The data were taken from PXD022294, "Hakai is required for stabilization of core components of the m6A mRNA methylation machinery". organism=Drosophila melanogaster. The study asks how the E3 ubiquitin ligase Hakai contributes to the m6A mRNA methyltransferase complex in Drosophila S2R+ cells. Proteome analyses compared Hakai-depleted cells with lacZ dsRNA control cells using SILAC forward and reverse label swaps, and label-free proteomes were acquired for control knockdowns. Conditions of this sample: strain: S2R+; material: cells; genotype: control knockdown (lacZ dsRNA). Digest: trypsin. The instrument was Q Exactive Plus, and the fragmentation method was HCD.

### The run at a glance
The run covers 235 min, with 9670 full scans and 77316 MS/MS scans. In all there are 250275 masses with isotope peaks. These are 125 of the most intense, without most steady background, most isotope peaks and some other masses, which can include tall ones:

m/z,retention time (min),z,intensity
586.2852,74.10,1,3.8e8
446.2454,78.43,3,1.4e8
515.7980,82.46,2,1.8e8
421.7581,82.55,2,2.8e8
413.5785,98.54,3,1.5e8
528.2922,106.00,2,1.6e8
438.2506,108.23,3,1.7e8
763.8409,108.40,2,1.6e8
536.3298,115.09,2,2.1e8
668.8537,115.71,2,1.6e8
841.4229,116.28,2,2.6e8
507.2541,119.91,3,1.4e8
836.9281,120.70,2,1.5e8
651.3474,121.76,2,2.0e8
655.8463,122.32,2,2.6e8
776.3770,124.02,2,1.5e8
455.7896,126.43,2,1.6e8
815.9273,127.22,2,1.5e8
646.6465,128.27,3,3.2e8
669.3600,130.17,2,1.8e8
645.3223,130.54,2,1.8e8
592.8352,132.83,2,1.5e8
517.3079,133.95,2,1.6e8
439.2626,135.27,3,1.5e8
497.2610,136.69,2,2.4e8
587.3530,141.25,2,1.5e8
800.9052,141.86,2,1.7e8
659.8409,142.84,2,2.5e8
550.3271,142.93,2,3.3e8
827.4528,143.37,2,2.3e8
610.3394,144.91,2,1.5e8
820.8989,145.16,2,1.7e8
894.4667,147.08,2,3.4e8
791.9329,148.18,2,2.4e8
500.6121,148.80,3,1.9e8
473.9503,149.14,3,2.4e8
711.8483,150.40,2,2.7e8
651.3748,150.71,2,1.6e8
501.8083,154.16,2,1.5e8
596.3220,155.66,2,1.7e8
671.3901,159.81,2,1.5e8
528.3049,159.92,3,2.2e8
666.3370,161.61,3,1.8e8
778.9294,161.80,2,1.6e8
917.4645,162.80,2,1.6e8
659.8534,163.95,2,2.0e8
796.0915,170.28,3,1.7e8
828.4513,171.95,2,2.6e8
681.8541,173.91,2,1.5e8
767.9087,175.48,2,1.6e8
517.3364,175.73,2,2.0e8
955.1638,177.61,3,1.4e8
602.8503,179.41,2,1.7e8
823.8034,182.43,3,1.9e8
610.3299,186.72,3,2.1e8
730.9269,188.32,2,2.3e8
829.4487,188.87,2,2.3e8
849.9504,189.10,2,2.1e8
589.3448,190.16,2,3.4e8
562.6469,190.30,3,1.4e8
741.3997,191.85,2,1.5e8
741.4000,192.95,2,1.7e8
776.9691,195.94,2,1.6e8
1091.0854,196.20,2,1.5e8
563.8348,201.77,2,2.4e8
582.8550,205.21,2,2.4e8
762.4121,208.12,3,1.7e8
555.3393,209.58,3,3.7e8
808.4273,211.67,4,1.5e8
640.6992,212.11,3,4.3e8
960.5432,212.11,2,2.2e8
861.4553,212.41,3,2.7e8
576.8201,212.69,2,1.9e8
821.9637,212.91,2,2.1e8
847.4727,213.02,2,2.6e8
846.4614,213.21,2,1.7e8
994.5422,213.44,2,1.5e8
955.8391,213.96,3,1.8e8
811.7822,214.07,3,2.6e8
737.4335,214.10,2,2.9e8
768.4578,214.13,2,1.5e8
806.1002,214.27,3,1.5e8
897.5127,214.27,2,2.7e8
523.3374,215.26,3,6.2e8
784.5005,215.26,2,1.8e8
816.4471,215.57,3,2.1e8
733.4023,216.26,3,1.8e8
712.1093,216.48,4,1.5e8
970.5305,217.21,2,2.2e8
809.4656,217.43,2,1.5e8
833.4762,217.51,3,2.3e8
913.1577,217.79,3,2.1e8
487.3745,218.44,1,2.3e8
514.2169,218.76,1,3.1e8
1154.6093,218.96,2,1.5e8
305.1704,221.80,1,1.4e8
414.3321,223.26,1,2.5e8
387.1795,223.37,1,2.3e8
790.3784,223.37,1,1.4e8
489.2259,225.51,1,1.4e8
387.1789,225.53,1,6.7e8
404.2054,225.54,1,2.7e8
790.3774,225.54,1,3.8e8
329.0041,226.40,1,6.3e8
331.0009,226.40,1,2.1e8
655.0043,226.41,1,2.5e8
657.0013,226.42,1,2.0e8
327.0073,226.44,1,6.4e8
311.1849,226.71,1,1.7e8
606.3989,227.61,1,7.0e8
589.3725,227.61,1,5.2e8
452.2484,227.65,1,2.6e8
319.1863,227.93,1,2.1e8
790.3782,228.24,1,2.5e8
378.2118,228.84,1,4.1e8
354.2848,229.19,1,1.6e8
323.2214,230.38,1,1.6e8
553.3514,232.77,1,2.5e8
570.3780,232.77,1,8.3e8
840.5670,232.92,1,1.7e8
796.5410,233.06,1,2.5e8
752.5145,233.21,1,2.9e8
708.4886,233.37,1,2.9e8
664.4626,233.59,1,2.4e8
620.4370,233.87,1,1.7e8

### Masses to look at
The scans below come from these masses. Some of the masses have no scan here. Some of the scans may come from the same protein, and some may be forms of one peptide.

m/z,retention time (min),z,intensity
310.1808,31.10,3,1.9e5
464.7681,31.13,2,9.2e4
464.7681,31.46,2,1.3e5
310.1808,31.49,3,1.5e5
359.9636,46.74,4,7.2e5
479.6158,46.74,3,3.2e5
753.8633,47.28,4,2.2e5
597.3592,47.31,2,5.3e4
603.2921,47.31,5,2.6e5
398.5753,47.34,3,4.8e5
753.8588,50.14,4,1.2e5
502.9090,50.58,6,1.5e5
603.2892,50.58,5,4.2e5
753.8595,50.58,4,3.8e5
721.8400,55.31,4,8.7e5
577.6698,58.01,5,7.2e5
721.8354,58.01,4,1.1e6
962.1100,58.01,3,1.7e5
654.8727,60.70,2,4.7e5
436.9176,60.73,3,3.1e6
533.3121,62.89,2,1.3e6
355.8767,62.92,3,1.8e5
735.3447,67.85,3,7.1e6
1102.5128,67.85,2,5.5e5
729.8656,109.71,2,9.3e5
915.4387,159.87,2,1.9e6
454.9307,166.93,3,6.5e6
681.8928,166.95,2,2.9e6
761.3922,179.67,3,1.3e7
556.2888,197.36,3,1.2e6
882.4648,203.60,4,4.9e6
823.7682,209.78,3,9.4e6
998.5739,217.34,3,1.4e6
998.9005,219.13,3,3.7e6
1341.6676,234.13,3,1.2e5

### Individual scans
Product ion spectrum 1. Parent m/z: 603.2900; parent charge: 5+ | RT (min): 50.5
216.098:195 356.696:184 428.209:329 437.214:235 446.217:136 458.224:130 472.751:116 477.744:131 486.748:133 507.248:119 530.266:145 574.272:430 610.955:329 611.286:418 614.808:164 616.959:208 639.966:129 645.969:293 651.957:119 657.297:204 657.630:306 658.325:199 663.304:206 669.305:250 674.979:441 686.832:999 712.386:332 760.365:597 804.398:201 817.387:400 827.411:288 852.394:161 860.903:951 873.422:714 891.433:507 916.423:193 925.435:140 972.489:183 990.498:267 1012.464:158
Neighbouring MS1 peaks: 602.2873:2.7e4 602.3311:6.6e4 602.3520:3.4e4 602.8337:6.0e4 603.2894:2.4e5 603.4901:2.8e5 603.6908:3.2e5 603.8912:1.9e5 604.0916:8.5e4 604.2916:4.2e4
Putative peptide: GATPHPATASVSSQSNFGSSADKN[Deamidated]GGSAHRK (90%)
Source protein: diacylglycerol cholinephosphotransferase (bbc-RB, U3GRY8)
Explained peaks: internal-SQ = 216.10; y7^2 = 356.70; b10-18^2 = 437.21; b10^2 = 446.22; y14^3 = 458.22; b11-18^2 = 486.75; y15^3 = 507.25; b12-18^2 = 530.27; y17^3 = 574.27; y12^2 = 614.81; y18^3 = 616.96; y19^3 = 645.97; y13^2 = 658.33; y20^3 = 674.98; y14^2 = 686.83; y7 = 712.39; y15^2 = 760.37; b9 = 804.40; y16^2 = 817.39; y8 = 827.41; y17-17^2 = 852.39; y17^2 = 860.90; b10-18 = 873.42; b10 = 891.43; y18-17^2 = 916.42; b11-18 = 972.49; b11 = 990.50

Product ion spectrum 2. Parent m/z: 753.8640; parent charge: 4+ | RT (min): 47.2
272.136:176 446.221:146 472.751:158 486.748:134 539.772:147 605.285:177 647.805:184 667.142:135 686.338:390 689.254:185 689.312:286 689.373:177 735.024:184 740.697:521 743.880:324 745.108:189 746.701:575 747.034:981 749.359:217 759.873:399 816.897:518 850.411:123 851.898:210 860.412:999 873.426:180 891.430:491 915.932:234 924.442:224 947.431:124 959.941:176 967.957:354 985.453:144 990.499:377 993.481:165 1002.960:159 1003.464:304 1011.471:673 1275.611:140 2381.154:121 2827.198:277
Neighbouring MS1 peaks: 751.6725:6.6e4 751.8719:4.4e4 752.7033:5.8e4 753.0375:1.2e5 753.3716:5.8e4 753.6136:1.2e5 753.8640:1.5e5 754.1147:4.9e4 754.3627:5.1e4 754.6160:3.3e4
Putative peptide: GATPHPATASVSSQSNFGSSADKNGGSAHRK with an M+1 precursor (90%)
Source protein: diacylglycerol cholinephosphotransferase (bbc-RB, U3GRY8)
Explained peaks: b6-18^2 = 272.14; b10^2 = 446.22; b11-18^2 = 486.75; y14^2 = 686.34; precursor-17^4 = 749.36; y15^2 = 759.87; y16^2 = 816.90; y17-17^2 = 851.90; y17^2 = 860.41; b10-18 = 873.43; b10 = 891.43; y18-17^2 = 915.93; y18^2 = 924.44; y19^2 = 967.96; b11 = 990.50; y20-17^2 = 1002.96; y20-17^2+i = 1003.46; y20^2 = 1011.47

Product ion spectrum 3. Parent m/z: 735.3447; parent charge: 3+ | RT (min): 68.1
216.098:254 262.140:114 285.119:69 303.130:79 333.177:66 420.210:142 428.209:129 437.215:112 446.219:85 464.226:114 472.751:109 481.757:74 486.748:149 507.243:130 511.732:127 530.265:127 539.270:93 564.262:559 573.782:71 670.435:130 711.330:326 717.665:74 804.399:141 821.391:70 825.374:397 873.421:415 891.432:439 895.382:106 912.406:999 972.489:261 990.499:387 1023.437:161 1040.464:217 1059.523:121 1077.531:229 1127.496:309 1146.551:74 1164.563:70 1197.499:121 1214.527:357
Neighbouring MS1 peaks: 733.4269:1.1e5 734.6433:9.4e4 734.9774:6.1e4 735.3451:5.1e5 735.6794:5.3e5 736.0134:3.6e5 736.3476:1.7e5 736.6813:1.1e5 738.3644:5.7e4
Relative to scan 1, this peptide measures about 808.40 Da lighter. The peaks in common include scan 1's b9, b10, b10^2 and b11.
Putative peptide: GATPHPATASVSSQSNFGSSADK (99%)
Source protein: diacylglycerol cholinephosphotransferase (bbc-RB, U3GRY8)
Explained peaks: internal-SQ = 216.10; y2 = 262.14; internal-SSQ-18 = 285.12; internal-SSQ = 303.13; y3 = 333.18; y4 = 420.21; b10-18^2 = 437.22; b10^2 = 446.22; b5 = 464.23; b11-18^2 = 486.75; y5 = 507.24; y10-18^2 = 511.73; b12-18^2 = 530.27; b12^2 = 539.27; y6 = 564.26; b13-18^2 = 573.78; y7 = 711.33; b9 = 804.40; y8 = 825.37; b10-18 = 873.42; b10 = 891.43; y9-17 = 895.38; y9 = 912.41; b11-18 = 972.49; b11 = 990.50; y10-17 = 1023.44; y10 = 1040.46; b12-18 = 1059.52; b12 = 1077.53; y11 = 1127.50; b13-18 = 1146.55; b13 = 1164.56; y12-17 = 1197.50; y12 = 1214.53

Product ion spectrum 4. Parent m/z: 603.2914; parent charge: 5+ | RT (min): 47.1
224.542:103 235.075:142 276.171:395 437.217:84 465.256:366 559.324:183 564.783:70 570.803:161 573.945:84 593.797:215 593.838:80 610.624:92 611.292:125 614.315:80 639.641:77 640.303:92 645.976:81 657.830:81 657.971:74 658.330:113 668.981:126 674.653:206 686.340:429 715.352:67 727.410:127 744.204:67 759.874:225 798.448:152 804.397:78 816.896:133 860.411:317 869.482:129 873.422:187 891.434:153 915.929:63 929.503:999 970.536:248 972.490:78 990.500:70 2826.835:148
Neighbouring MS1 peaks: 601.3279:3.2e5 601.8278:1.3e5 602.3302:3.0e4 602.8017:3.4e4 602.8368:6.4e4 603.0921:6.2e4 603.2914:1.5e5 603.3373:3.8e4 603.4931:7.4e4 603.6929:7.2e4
Putative peptide: GATPHPATASVSSQSNFGSSADKNGGSAHRK with an M+1 precursor (85%)
Source protein: diacylglycerol cholinephosphotransferase (bbc-RB, U3GRY8)
Explained peaks: b10-18^2 = 437.22; y11^2 = 570.80; y17^3 = 573.95; y12^2 = 614.32; y13^2 = 657.83; y13^2+i = 658.33; y20^3 = 674.65; y14^2 = 686.34; b8-18 = 715.35; y15^2 = 759.87; b9 = 804.40; y16^2 = 816.90; y17^2 = 860.41; b10-18 = 873.42; b10 = 891.43; y18-17^2 = 915.93; b11-18 = 972.49; b11 = 990.50

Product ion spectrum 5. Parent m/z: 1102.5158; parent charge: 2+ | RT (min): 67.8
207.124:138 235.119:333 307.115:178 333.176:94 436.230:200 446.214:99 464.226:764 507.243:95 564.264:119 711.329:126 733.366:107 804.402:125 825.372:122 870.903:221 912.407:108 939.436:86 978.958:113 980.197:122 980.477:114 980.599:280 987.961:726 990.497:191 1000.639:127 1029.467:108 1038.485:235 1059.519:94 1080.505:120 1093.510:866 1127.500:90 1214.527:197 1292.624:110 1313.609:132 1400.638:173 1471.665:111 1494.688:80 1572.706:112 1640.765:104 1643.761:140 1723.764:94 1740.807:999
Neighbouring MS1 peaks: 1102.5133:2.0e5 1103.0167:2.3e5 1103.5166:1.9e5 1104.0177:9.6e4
The same neutral mass as scan 3, at another charge and at about the same time. Shared peaks include that scan's y3, y5, y6, y7, y8, y9, y11 and y12.
Putative peptide: GATPHPATASVSSQSNFGSSADK (99%)
Source protein: diacylglycerol cholinephosphotransferase (bbc-RB, U3GRY8)
Explained peaks: internal-PH-28 = 207.12; internal-PH = 235.12; y3 = 333.18; a5 = 436.23; b5-18 = 446.21; b5 = 464.23; y5 = 507.24; y6 = 564.26; y7 = 711.33; b8 = 733.37; b9 = 804.40; y8 = 825.37; y18^2 = 870.90; y9 = 912.41; y19^2 = 939.44; y20-18^2 = 978.96; y20^2 = 987.96; b11 = 990.50; b22^2 = 1029.47; y21^2 = 1038.49; b12-18 = 1059.52; precursor-18^2 = 1093.51; y11 = 1127.50; y12 = 1214.53; b14 = 1292.62; y13 = 1313.61; y14 = 1400.64; y15 = 1471.67; y16 = 1572.71; b17 = 1640.77; y17 = 1643.76; y18-17 = 1723.76; y18 = 1740.81

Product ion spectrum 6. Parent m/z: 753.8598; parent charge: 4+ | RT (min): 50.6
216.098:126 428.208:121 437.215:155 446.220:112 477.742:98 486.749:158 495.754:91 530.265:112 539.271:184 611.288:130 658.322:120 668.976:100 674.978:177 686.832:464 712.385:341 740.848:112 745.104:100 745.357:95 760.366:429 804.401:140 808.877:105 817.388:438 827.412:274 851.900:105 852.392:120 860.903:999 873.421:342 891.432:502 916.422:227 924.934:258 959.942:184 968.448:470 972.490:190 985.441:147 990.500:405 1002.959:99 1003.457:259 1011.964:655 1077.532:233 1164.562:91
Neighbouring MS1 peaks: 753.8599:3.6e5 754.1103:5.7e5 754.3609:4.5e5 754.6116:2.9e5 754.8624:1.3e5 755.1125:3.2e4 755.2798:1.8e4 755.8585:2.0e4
Same neutral mass as scan 1, at another charge and at about the same time. The peaks in common include that scan's y7, y8, y13^2, y14^2, y15^2, y16^2, y17^2 and y20^3.
Putative peptide: GATPHPATASVSSQSNFGSSADKN[Deamidated]GGSAHRK (90%)
Source protein: diacylglycerol cholinephosphotransferase (bbc-RB, U3GRY8)
Explained peaks: internal-SQ = 216.10; b10-18^2 = 437.22; b10^2 = 446.22; b11-18^2 = 486.75; b11^2 = 495.75; b12-18^2 = 530.27; b12^2 = 539.27; y13^2 = 658.32; y20^3 = 674.98; y14^2 = 686.83; y7 = 712.39; y15^2 = 760.37; b9 = 804.40; y16-17^2 = 808.88; y16^2 = 817.39; y8 = 827.41; y17-18^2 = 851.90; y17-17^2 = 852.39; y17^2 = 860.90; b10-18 = 873.42; b10 = 891.43; y18-17^2 = 916.42; y18^2 = 924.93; y19-17^2 = 959.94; y19^2 = 968.45; b11-18 = 972.49; b11 = 990.50; y20-18^2 = 1002.96; y20-17^2 = 1003.46; y20^2 = 1011.96; b12 = 1077.53; b13 = 1164.56

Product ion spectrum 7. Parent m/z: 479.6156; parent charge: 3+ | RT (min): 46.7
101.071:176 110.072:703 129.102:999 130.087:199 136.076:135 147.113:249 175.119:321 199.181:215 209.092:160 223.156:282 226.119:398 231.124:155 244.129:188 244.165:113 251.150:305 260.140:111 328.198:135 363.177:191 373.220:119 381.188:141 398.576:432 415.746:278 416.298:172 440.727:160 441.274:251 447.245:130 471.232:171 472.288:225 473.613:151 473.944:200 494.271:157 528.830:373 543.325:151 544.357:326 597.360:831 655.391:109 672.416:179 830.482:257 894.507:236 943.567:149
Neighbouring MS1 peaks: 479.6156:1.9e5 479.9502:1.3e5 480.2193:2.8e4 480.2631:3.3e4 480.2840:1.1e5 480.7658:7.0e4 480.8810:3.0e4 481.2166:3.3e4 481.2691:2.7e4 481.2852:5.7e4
Putative peptide: DKHILSAQQLRK (99%)
Source protein: diacylglycerol cholinephosphotransferase (bbc-RB, U3GRY8)
Explained peaks: immonium Q = 101.07; immonium H = 110.07; y1-18 = 129.10; y1-17 = 130.09; y1 = 147.11; internal-HI-28 = 223.16; b2-18 = 226.12; b2 = 244.13; internal-HI = 251.15; y5-17^2 = 328.20; b3-18 = 363.18; b3 = 381.19; y10^3 = 398.58; y7^2 = 415.75; y3 = 416.30; y11^3 = 441.27; b8^2 = 447.25; y8^2 = 472.29; precursor-18^3 = 473.61; precursor-17^3 = 473.94; b4 = 494.27; y9^2 = 528.83; y4 = 544.36; y10^2 = 597.36; y5-17 = 655.39; y5 = 672.42; y7 = 830.48; y8 = 943.57

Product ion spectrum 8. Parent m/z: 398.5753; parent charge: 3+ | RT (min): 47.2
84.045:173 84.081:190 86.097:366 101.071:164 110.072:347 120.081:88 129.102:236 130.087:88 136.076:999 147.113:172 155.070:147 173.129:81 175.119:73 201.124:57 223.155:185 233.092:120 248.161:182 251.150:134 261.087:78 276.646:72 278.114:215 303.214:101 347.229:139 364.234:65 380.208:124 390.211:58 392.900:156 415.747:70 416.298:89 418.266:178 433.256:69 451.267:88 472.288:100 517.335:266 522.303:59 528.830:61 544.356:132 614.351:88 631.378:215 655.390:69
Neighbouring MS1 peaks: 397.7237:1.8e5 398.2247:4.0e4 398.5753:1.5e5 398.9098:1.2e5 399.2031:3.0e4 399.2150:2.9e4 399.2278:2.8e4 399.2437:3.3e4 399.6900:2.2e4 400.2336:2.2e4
Relative to scan 7, the neutral mass is about 243.12 Da lighter. Recurring here: that scan's y1, y3, y4, y7^2, y8^2 and y9^2. Shifted by that mass: scan 7's b4 to 251.15 (b2 here).
Putative peptide: HILSAQQLRK (99%)
Source protein: diacylglycerol cholinephosphotransferase (bbc-RB, U3GRY8)
Explained peaks: immonium Q-17 = 84.05; immonium K-17 = 84.08; immonium L/I = 86.10; immonium Q = 101.07; immonium H = 110.07; y1-18 = 129.10; y1-17 = 130.09; y1 = 147.11; a2 = 223.16; b2 = 251.15; y2 = 303.21; b3 = 364.23; precursor-17^3 = 392.90; y7^2 = 415.75; y3 = 416.30; b4-18 = 433.26; b4 = 451.27; y8^2 = 472.29; b5 = 522.30; y9^2 = 528.83; y4 = 544.36; y5-17 = 655.39

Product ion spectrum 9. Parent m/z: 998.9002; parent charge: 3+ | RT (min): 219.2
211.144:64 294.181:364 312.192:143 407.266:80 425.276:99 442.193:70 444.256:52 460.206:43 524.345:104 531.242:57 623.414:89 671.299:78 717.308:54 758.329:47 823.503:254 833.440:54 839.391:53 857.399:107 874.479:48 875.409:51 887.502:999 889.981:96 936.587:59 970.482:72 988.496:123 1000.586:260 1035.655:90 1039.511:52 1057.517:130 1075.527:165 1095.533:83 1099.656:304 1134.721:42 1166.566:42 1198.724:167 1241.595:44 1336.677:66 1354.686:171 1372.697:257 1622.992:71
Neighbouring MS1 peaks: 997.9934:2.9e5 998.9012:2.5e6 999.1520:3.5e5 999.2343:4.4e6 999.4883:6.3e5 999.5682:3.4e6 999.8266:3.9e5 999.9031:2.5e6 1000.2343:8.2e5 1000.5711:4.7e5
Putative peptide: N[Deamidated]GSTVAGTSVLSPSIPLTLVVLPALM[Oxidation]IAQK (90%)
Source protein: diacylglycerol cholinephosphotransferase (bbc-RB, U3GRY8)
Explained peaks: internal-IP = 211.14; internal-PLT-18 = 294.18; internal-PLT = 312.19; internal-IPLT = 425.28; b5-18 = 442.19; y8^2 = 444.26; b5 = 460.21; internal-PLTLV = 524.35; b6 = 531.24; internal-PLTLVV = 623.41; b8-18 = 671.30; b9-18 = 758.33; y8-64 = 823.50; b10-18 = 857.40; b10 = 875.41; y8 = 887.50; y9-64 = 936.59; b11-18 = 970.48; b11 = 988.50; y9 = 1000.59; y10-64 = 1035.66; b12-18 = 1057.52; b12 = 1075.53; y10 = 1099.66; y11-64 = 1134.72; y11 = 1198.72; b14-18 = 1241.60; b15-18 = 1354.69; b15 = 1372.70; y15 = 1622.99

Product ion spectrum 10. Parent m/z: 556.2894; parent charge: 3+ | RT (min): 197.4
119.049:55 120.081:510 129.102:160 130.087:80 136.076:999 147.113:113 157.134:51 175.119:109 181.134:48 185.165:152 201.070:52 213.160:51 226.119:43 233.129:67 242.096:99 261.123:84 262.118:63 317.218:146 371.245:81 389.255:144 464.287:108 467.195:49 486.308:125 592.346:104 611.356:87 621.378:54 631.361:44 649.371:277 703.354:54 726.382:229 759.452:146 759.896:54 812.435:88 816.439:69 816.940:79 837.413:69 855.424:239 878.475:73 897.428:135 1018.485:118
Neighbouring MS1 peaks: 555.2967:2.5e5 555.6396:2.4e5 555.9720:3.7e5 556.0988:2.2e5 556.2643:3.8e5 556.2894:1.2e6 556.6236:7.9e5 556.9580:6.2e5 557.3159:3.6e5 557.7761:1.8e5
Putative peptide: KFLPYYEDFFGIK (99%)
Source protein: Uncharacterized protein, isoform D (BcDNA:GH07466, A0A0B4KH77)
Explained peaks: immonium F = 120.08; y1-18 = 129.10; y1-17 = 130.09; immonium Y = 136.08; y1 = 147.11; internal-PY-28 = 233.13; internal-PY = 261.12; y3 = 317.22; b3-18 = 371.25; b3 = 389.26; y4 = 464.29; internal-DFFG = 467.20; b4 = 486.31; y5 = 611.36; a5 = 621.38; b5-18 = 631.36; b5 = 649.37; y6 = 726.38; b6 = 812.44; y7-18 = 837.41; y7 = 855.42; y8 = 1018.49

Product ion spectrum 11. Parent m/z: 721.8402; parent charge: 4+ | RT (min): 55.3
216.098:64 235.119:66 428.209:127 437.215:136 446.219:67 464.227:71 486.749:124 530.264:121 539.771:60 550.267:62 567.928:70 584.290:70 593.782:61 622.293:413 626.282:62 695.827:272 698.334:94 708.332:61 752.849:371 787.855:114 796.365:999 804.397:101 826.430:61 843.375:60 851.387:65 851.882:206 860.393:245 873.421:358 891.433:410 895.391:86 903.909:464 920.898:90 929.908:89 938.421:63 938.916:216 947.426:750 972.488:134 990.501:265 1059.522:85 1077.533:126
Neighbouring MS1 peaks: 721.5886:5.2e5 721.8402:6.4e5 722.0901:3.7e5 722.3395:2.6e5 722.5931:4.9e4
Putative peptide: GATPHPATASVSSQSNFGSSADKNGGSAHR with an M+1 precursor (99%)
Source protein: diacylglycerol cholinephosphotransferase (bbc-RB, U3GRY8)
Explained peaks: internal-SQ = 216.10; internal-PH = 235.12; b10-18^2 = 437.22; b10^2 = 446.22; b5 = 464.23; b11-18^2 = 486.75; b12-18^2 = 530.26; y11^2 = 550.27; y6 = 584.29; y12^2 = 593.78; y13^2 = 622.29; y14^2 = 695.83; y7 = 698.33; y15^2 = 752.85; y16-17^2 = 787.86; y16^2 = 796.37; b9 = 804.40; y8 = 826.43; y17-18^2 = 851.39; y17-17^2 = 851.88; y17^2 = 860.39; b10-18 = 873.42; b10 = 891.43; y18-17^2 = 895.39; y18^2 = 903.91; y19-18^2 = 938.42; y19-17^2 = 938.92; y19^2 = 947.43; b11-18 = 972.49; b11 = 990.50; b12-18 = 1059.52; b12 = 1077.53

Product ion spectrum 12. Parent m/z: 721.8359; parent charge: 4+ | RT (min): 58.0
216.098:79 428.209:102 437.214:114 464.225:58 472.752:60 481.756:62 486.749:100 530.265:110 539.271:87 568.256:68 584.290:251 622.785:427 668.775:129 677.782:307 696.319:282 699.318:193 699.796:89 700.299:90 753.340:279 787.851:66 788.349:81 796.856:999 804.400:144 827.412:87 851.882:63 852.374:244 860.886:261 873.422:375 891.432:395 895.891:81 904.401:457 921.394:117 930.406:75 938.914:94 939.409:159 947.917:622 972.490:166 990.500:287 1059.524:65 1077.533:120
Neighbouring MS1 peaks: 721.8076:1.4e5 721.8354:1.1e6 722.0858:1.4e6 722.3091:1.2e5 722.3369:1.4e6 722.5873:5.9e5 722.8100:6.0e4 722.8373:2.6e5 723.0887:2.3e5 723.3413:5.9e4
Compared with scan 6, this peptide measures about 128.10 Da lighter. Recurring here: scan 6's b9, b10, b11, b12 and b12^2. Moved by the same mass, divided by the ion's charge: scan 6's y7 to 584.29 (y6 here), y8 to 699.32 (y7 here), y14^2 to 622.79 (y13^2 here), y15^2 to 696.32 (y14^2 here), y16^2 to 753.34 (y15^2 here).
Putative peptide: GATPHPATASVSSQSNFGSSADKN[Deamidated]GGSAHR (90%)
Source protein: diacylglycerol cholinephosphotransferase (bbc-RB, U3GRY8)
Explained peaks: internal-SQ = 216.10; b10-18^2 = 437.21; b5 = 464.23; b11-18^2 = 486.75; b12-18^2 = 530.27; b12^2 = 539.27; y6 = 584.29; y13^2 = 622.79; y14^2 = 696.32; y7 = 699.32; y15^2 = 753.34; y16-18^2 = 787.85; y16-17^2 = 788.35; y16^2 = 796.86; b9 = 804.40; y8 = 827.41; y17-18^2 = 851.88; y17-17^2 = 852.37; y17^2 = 860.89; b10-18 = 873.42; b10 = 891.43; y18-17^2 = 895.89; y18^2 = 904.40; y19-18^2 = 938.91; y19-17^2 = 939.41; y19^2 = 947.92; b11-18 = 972.49; b11 = 990.50; b12-18 = 1059.52; b12 = 1077.53

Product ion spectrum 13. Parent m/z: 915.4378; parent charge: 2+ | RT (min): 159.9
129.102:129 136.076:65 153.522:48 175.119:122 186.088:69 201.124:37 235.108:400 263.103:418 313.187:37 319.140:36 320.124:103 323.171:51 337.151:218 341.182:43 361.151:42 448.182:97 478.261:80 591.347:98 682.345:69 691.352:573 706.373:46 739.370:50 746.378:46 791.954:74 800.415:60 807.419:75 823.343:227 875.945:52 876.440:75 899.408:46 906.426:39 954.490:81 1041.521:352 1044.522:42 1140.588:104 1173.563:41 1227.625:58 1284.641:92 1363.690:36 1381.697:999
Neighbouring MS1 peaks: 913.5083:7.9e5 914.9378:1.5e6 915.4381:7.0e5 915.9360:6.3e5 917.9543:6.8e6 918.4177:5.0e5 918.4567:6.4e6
Putative peptide: DFGQPGSVSFTDITTTR with an M+1 precursor (99%)
Source protein: GH12965p (Dmel\CG11127, Q7JRM5)
Explained peaks: y1 = 175.12; internal-GQ = 186.09; a2 = 235.11; b2 = 263.10; b3 = 320.12; internal-PGSV = 341.18; b4 = 448.18; y4 = 478.26; y5 = 591.35; y13-18^2 = 682.35; y13^2 = 691.35; y6 = 706.37; y14-18^2 = 746.38; y7 = 807.42; precursor-17^2 = 906.43; y8 = 954.49; y9 = 1041.52; y10 = 1140.59; y11 = 1227.63; y12 = 1284.64; y13-18 = 1363.69; y13 = 1381.70

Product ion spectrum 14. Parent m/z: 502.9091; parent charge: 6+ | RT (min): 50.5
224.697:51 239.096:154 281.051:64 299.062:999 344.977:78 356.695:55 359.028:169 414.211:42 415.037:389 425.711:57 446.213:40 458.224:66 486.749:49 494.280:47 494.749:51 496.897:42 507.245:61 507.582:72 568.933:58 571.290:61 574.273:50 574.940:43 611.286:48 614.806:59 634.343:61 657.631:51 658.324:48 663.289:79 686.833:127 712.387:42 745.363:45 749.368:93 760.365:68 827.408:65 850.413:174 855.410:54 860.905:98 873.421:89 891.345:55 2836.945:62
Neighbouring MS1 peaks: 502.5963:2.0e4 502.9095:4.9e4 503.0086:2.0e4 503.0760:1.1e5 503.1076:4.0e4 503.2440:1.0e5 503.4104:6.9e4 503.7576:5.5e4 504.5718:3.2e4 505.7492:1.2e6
Same neutral mass as scan 6, in a different charge state and at about the same time. Recurring here: scan 6's b10^2, y7, y8, y13^2, y14^2, y15^2 and y17^2.
Putative peptide: GATPHPATASVSSQSNFGSSADKN[Deamidated]GGSAHRK (90%)
Source protein: diacylglycerol cholinephosphotransferase (bbc-RB, U3GRY8)
Explained peaks: y7^2 = 356.70; y8^2 = 414.21; b10^2 = 446.21; y14^3 = 458.22; b11-18^2 = 486.75; y4-17 = 494.28; y15^3 = 507.25; y15^3+i = 507.58; y11^2 = 571.29; y17^3 = 574.27; y12^2 = 614.81; y13^2 = 658.32; y14^2 = 686.83; y7 = 712.39; y15^2 = 760.37; y8 = 827.41; y26^3 = 850.41; y17^2 = 860.91; b10-18 = 873.42

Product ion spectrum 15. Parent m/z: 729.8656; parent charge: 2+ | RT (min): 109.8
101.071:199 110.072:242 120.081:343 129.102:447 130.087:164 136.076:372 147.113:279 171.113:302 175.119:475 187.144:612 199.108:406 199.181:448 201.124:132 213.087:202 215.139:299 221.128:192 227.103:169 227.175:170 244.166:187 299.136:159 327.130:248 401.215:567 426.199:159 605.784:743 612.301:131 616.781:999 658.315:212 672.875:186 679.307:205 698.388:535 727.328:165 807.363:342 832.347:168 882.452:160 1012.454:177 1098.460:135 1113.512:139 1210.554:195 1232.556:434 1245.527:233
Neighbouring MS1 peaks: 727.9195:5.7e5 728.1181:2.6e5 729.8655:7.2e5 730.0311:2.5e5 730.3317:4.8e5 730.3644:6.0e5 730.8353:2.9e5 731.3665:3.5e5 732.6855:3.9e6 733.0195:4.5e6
Putative peptide: LLPDNVQYDPER (90%)
Source protein: GH12965p (Dmel\CG11127, Q7JRM5)
Explained peaks: immonium Q = 101.07; immonium Y = 136.08; y1 = 175.12; a2 = 199.18; b2 = 227.18; internal-PDN = 327.13; y3 = 401.22; internal-PDNV = 426.20; y10^2 = 616.78; y5 = 679.31; y6 = 807.36; y10 = 1232.56

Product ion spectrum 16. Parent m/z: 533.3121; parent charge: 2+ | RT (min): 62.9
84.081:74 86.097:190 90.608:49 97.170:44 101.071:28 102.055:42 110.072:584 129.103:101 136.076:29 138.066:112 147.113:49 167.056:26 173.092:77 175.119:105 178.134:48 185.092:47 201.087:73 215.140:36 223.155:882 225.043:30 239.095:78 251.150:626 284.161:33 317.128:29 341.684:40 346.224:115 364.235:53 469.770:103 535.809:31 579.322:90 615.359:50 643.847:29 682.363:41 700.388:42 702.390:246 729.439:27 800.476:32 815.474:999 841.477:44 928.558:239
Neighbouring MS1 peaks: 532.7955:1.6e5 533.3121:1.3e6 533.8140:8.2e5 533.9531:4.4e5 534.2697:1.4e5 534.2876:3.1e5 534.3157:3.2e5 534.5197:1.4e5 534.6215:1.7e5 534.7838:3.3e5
Compared with scan 8, this peptide measures about 128.09 Da lighter. Shared peaks include scan 8's b2 and b3. Shifted by that mass: that scan's y2 to 175.12 (y1 here).
Putative peptide: HILSAQQLR (99%)
Source protein: diacylglycerol cholinephosphotransferase (bbc-RB, U3GRY8)
Explained peaks: immonium L/I = 86.10; immonium Q = 101.07; immonium H = 110.07; y1 = 175.12; a2 = 223.16; b2 = 251.15; b3-18 = 346.22; b3 = 364.24; y5 = 615.36; y6 = 702.39; y7 = 815.47; y8 = 928.56

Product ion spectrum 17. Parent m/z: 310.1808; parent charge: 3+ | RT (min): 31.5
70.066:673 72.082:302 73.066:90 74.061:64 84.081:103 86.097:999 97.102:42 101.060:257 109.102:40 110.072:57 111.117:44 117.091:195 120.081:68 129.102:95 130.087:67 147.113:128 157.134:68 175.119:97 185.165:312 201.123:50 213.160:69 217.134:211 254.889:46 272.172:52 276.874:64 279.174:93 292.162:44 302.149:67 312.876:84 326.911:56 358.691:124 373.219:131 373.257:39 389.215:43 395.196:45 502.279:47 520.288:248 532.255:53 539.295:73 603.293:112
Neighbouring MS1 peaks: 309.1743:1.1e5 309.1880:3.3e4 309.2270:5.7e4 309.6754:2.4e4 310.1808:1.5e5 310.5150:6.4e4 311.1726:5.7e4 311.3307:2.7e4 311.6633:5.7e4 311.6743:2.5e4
Putative peptide: LVIAHM[Oxidation]TK (99%)
Source protein: diacylglycerol cholinephosphotransferase (bbc-RB, U3GRY8)
Explained peaks: immonium V = 72.08; y1^2 = 74.06; immonium K-17 = 84.08; immonium L/I = 86.10; immonium H = 110.07; y1-18 = 129.10; y1-17 = 130.09; y1 = 147.11; a2 = 185.17; b2 = 213.16; y5^2 = 302.15; y6^2 = 358.69; y3 = 395.20; y4 = 532.26; y5-64 = 539.30; y5 = 603.29

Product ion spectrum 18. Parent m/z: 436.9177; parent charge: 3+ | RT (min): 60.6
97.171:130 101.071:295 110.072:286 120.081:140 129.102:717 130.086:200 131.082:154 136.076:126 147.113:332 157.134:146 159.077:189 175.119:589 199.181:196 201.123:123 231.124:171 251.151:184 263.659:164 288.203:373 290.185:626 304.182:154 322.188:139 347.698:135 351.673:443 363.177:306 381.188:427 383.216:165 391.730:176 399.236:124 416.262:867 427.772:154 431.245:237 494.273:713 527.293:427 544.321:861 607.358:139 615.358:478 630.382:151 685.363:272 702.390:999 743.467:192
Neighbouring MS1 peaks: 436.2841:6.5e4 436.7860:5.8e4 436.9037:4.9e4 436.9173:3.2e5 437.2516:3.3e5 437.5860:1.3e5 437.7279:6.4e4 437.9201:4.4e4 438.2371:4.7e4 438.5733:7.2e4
Relative to scan 7, this peptide measures about 128.09 Da lighter. Recurring here: that scan's b3 and b4. Shifted by that mass: that scan's y3 to 288.20 (y2 here), y4 to 416.26 (y3 here), y5 to 544.32 (y4 here), y7 to 702.39 (y6 here).
Putative peptide: DKHILSAQQLR (99%)
Source protein: diacylglycerol cholinephosphotransferase (bbc-RB, U3GRY8)
Explained peaks: immonium Q = 101.07; immonium H = 110.07; internal-SA-28 = 131.08; internal-SA = 159.08; y1 = 175.12; internal-LS = 201.12; internal-HI = 251.15; y2 = 288.20; b5^2 = 304.18; b6^2 = 347.70; b3-18 = 363.18; b3 = 381.19; b7^2 = 383.22; y3-17 = 399.24; y3 = 416.26; precursor-17^3 = 431.25; b4 = 494.27; y4-17 = 527.29; y4 = 544.32; b5 = 607.36; y5 = 615.36; y6-17 = 685.36; y6 = 702.39

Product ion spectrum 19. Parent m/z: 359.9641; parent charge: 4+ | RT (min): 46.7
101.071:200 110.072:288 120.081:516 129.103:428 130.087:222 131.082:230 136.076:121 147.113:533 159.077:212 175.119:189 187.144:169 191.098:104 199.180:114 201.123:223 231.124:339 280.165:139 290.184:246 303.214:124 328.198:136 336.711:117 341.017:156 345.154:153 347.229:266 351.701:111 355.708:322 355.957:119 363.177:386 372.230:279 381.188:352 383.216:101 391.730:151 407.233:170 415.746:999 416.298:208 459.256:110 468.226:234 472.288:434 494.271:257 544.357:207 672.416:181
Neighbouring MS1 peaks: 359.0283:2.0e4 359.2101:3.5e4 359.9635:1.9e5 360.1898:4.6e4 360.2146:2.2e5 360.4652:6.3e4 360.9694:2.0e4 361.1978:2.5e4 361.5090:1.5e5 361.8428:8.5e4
The same neutral mass as scan 7, at another charge and at about the same time. Recurring here: scan 7's b3, b4, y1, y3, y4, y5, y7^2 and y8^2.
Putative peptide: DKHILSAQQLRK (99%)
Source protein: diacylglycerol cholinephosphotransferase (bbc-RB, U3GRY8)
Explained peaks: immonium Q = 101.07; immonium H = 110.07; y1-18 = 129.10; y1-17 = 130.09; internal-SA-28 = 131.08; y1 = 147.11; internal-SA = 159.08; b3^2 = 191.10; internal-LS = 201.12; y2 = 303.21; y5-17^2 = 328.20; y5^2 = 336.71; precursor-17^4 = 355.71; precursor-17^4+i = 355.96; b3-18 = 363.18; y6^2 = 372.23; b3 = 381.19; b7^2 = 383.22; y7-17^2 = 407.23; y7^2 = 415.75; y3 = 416.30; y8^2 = 472.29; b4 = 494.27; y4 = 544.36; y5 = 672.42

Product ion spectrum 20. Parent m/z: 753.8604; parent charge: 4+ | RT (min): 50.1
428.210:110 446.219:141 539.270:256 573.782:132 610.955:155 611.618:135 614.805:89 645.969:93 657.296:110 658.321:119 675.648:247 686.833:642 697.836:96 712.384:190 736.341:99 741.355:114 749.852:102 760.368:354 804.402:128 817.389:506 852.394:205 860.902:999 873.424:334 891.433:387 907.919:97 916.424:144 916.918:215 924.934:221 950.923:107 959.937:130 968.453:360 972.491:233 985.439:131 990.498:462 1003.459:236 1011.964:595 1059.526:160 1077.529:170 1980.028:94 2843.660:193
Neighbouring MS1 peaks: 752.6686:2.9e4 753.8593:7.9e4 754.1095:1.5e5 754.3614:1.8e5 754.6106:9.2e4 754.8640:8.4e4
The same neutral mass as scan 1, in a different charge state and at about the same time. The peaks in common include that scan's y7, y12^2, y13^2, y14^2, y15^2, y16^2, y17^2 and y19^3.
Putative peptide: GATPHPATASVSSQSNFGSSADKN[Deamidated]GGSAHRK (85%)
Source protein: diacylglycerol cholinephosphotransferase (bbc-RB, U3GRY8)
Explained peaks: b10^2 = 446.22; b12^2 = 539.27; b13-18^2 = 573.78; y12^2 = 614.81; y19^3 = 645.97; y13^2 = 658.32; y14^2 = 686.83; y7 = 712.38; y15^2 = 760.37; b9 = 804.40; y16^2 = 817.39; y17-17^2 = 852.39; y17^2 = 860.90; b10-18 = 873.42; b10 = 891.43; y18-17^2 = 916.42; y18-17^2+i = 916.92; y18^2 = 924.93; y19-17^2 = 959.94; y19^2 = 968.45; b11-18 = 972.49; b11 = 990.50; y20-17^2 = 1003.46; y20^2 = 1011.96; b12-18 = 1059.53; b12 = 1077.53

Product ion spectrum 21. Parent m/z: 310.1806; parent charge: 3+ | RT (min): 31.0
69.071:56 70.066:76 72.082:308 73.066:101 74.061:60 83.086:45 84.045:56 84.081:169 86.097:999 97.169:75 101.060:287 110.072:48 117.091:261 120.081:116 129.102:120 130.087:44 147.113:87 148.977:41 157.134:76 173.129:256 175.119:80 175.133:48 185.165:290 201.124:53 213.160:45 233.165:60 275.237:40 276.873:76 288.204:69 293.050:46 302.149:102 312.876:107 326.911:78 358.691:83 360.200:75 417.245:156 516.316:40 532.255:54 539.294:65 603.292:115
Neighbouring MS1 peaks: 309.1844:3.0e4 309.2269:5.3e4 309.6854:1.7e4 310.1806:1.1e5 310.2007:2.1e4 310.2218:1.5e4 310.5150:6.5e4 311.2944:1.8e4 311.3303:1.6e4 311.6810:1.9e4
Same precursor as scan 17 and at about the same time. The peaks in common include scan 17's b2, y1, y1^2, y4, y5, y5^2 and y6^2.
Putative peptide: LVIAHM[Oxidation]TK (99%)
Source protein: diacylglycerol cholinephosphotransferase (bbc-RB, U3GRY8)
Explained peaks: immonium V = 72.08; y1^2 = 74.06; immonium K-17 = 84.08; immonium L/I = 86.10; immonium H = 110.07; y1-18 = 129.10; y1-17 = 130.09; y1 = 147.11; a2 = 185.17; b2 = 213.16; y5^2 = 302.15; y6^2 = 358.69; y4 = 532.26; y5-64 = 539.29; y5 = 603.29

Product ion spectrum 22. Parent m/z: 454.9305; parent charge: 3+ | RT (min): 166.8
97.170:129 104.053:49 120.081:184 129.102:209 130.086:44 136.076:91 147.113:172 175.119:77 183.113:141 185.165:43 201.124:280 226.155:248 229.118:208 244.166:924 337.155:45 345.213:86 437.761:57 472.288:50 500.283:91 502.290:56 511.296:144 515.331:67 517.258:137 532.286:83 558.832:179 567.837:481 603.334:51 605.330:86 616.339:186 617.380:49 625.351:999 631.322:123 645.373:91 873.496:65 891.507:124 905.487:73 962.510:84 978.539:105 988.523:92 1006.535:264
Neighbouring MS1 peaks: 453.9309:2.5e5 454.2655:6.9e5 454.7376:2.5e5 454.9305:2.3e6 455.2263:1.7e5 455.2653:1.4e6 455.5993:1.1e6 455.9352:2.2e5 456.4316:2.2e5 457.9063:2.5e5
Putative peptide: IDLFRIPYTPK (99%)
Source protein: diacylglycerol cholinephosphotransferase (bbc-RB, U3GRY8)
Explained peaks: immonium F = 120.08; y1-18 = 129.10; y1-17 = 130.09; immonium Y = 136.08; y1 = 147.11; a2 = 201.12; y2-18 = 226.16; b2 = 229.12; y2 = 244.17; y3 = 345.21; y7^2 = 437.76; y8-18^2 = 502.29; y8^2 = 511.30; internal-DLFR = 532.29; y9-18^2 = 558.83; y9^2 = 567.84; y5 = 605.33; y10-18^2 = 616.34; a5 = 617.38; y10^2 = 625.35; b5 = 645.37

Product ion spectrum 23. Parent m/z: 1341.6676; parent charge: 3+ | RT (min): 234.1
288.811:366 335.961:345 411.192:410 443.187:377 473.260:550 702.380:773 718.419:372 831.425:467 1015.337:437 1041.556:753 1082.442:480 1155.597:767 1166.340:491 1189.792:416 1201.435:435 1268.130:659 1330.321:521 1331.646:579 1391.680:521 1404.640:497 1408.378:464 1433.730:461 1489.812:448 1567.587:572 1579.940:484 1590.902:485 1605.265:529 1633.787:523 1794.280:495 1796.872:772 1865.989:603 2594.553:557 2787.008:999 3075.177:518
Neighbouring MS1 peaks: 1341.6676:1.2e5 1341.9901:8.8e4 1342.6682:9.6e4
Putative peptide: none found

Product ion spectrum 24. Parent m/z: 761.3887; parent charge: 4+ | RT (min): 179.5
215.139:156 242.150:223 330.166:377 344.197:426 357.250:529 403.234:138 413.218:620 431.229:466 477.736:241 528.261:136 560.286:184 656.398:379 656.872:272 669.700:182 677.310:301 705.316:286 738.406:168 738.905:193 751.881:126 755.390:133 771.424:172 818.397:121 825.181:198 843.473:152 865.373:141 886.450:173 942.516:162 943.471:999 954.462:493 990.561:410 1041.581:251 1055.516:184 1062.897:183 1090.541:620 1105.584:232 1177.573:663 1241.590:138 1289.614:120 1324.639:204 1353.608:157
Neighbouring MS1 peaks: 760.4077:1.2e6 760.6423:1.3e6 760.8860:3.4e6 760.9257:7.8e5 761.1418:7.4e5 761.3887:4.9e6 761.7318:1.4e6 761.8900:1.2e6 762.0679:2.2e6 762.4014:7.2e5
Putative peptide: no reliable match
Part of the spectrum fits: KLEELESLVWTPEHSLTDR (3+), giving b8 = 942.52; y8 = 954.46; b9 = 1041.58; y9 = 1055.52; y10 = 1241.59

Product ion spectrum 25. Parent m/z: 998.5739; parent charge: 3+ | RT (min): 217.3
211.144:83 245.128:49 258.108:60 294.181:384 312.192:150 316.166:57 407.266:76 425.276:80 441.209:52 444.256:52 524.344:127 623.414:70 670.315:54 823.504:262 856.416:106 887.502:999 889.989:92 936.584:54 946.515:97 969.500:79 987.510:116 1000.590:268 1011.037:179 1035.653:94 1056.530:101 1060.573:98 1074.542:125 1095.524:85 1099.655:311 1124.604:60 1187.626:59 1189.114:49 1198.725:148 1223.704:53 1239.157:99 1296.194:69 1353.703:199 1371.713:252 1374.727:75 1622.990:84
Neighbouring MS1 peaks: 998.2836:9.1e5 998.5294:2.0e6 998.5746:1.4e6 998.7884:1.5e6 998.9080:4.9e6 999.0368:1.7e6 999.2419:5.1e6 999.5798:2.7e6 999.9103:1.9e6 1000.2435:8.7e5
Against scan 9, this peptide measures about 0.98 Da lighter. Recurring here: that scan's y8, y8^2, y9, y10, y11 and y15. Moved by the same mass: that scan's b11 to 987.51, b12 to 1074.54, b15 to 1371.71.
Putative peptide: NGSTVAGTSVLSPSIPLTLVVLPALM[Oxidation]IAQK (60%)
Source protein: diacylglycerol cholinephosphotransferase (bbc-RB, U3GRY8), if the peptide is right
Explained peaks: internal-IP = 211.14; internal-PLT-18 = 294.18; internal-PLT = 312.19; internal-IPLT = 425.28; b5-18 = 441.21; y8^2 = 444.26; internal-PLTLV = 524.34; internal-PLTLVV = 623.41; b8-18 = 670.32; y8-64 = 823.50; b10-18 = 856.42; y8 = 887.50; y9-64 = 936.58; b11-18 = 969.50; b11 = 987.51; y9 = 1000.59; y10-64 = 1035.65; b12-18 = 1056.53; b12 = 1074.54; y10 = 1099.66; y11 = 1198.73; b15-18 = 1353.70; b15 = 1371.71; y15 = 1622.99

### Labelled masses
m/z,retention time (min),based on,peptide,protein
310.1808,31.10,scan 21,LVIAHM[Oxidation]TK,bbc-RB
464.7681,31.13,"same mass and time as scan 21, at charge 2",LVIAHM[Oxidation]TK,bbc-RB
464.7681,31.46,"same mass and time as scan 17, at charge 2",LVIAHM[Oxidation]TK,bbc-RB
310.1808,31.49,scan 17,LVIAHM[Oxidation]TK,bbc-RB
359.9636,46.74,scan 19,DKHILSAQQLRK,bbc-RB
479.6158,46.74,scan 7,DKHILSAQQLRK,bbc-RB
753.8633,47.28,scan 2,GATPHPATASVSSQSNFGSSADKNGGSAHRK with an M+1 precursor,bbc-RB
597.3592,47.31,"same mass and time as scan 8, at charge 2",HILSAQQLRK,bbc-RB
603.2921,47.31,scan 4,GATPHPATASVSSQSNFGSSADKNGGSAHRK with an M+1 precursor,bbc-RB
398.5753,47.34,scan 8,HILSAQQLRK,bbc-RB
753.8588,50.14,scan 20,GATPHPATASVSSQSNFGSSADKN[Deamidated]GGSAHRK,bbc-RB
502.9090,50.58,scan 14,GATPHPATASVSSQSNFGSSADKN[Deamidated]GGSAHRK,bbc-RB
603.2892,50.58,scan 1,GATPHPATASVSSQSNFGSSADKN[Deamidated]GGSAHRK,bbc-RB
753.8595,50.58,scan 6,GATPHPATASVSSQSNFGSSADKN[Deamidated]GGSAHRK,bbc-RB
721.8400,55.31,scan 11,GATPHPATASVSSQSNFGSSADKNGGSAHR with an M+1 precursor,bbc-RB
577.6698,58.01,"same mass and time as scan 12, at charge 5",GATPHPATASVSSQSNFGSSADKN[Deamidated]GGSAHR,bbc-RB
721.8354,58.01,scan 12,GATPHPATASVSSQSNFGSSADKN[Deamidated]GGSAHR,bbc-RB
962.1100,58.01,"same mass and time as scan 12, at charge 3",GATPHPATASVSSQSNFGSSADKN[Deamidated]GGSAHR,bbc-RB
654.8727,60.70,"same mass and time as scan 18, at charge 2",DKHILSAQQLR,bbc-RB
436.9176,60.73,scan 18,DKHILSAQQLR,bbc-RB
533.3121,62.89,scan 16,HILSAQQLR,bbc-RB
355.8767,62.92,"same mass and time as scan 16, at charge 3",HILSAQQLR,bbc-RB
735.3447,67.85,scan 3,GATPHPATASVSSQSNFGSSADK,bbc-RB
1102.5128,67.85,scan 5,GATPHPATASVSSQSNFGSSADK,bbc-RB
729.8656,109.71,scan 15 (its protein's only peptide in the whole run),LLPDNVQYDPER,GH12965p (Q7JRM5) (rests on one peptide)
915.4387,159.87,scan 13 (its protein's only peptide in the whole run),DFGQPGSVSFTDITTTR with an M+1 precursor,GH12965p (Q7JRM5) (rests on one peptide)
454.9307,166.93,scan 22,IDLFRIPYTPK,bbc-RB
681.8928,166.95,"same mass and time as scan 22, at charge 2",IDLFRIPYTPK,bbc-RB
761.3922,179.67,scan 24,no label,-
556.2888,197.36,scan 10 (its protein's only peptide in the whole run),KFLPYYEDFFGIK,"Uncharacterized protein, isoform D (A0A0B4KH77) (rests on one peptide)"
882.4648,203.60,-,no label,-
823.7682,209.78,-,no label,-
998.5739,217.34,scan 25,NGSTVAGTSVLSPSIPLTLVVLPALM[Oxidation]IAQK (uncertain),"bbc-RB, if the peptide is right"
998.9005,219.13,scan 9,N[Deamidated]GSTVAGTSVLSPSIPLTLVVLPALM[Oxidation]IAQK,bbc-RB
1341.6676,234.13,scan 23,no label,-

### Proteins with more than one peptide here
- Scans 1, 2, 3, 4, 5, 6, 7, 8, 9, 11, 12, 14, 16, 17, 18, 19, 20, 21 and 22: 10 peptides of diacylglycerol cholinephosphotransferase (bbc-RB, U3GRY8). These scans cover residues 30-41, 268-297, 325-332 and 392-433 of its 439 residues. Scan 25 may belong here too.
- Scans 13 and 15: 2 peptides of GH12965p (Dmel\CG11127, Q7JRM5). These scans cover residues 155-171 and 352-363 of its 449 residues.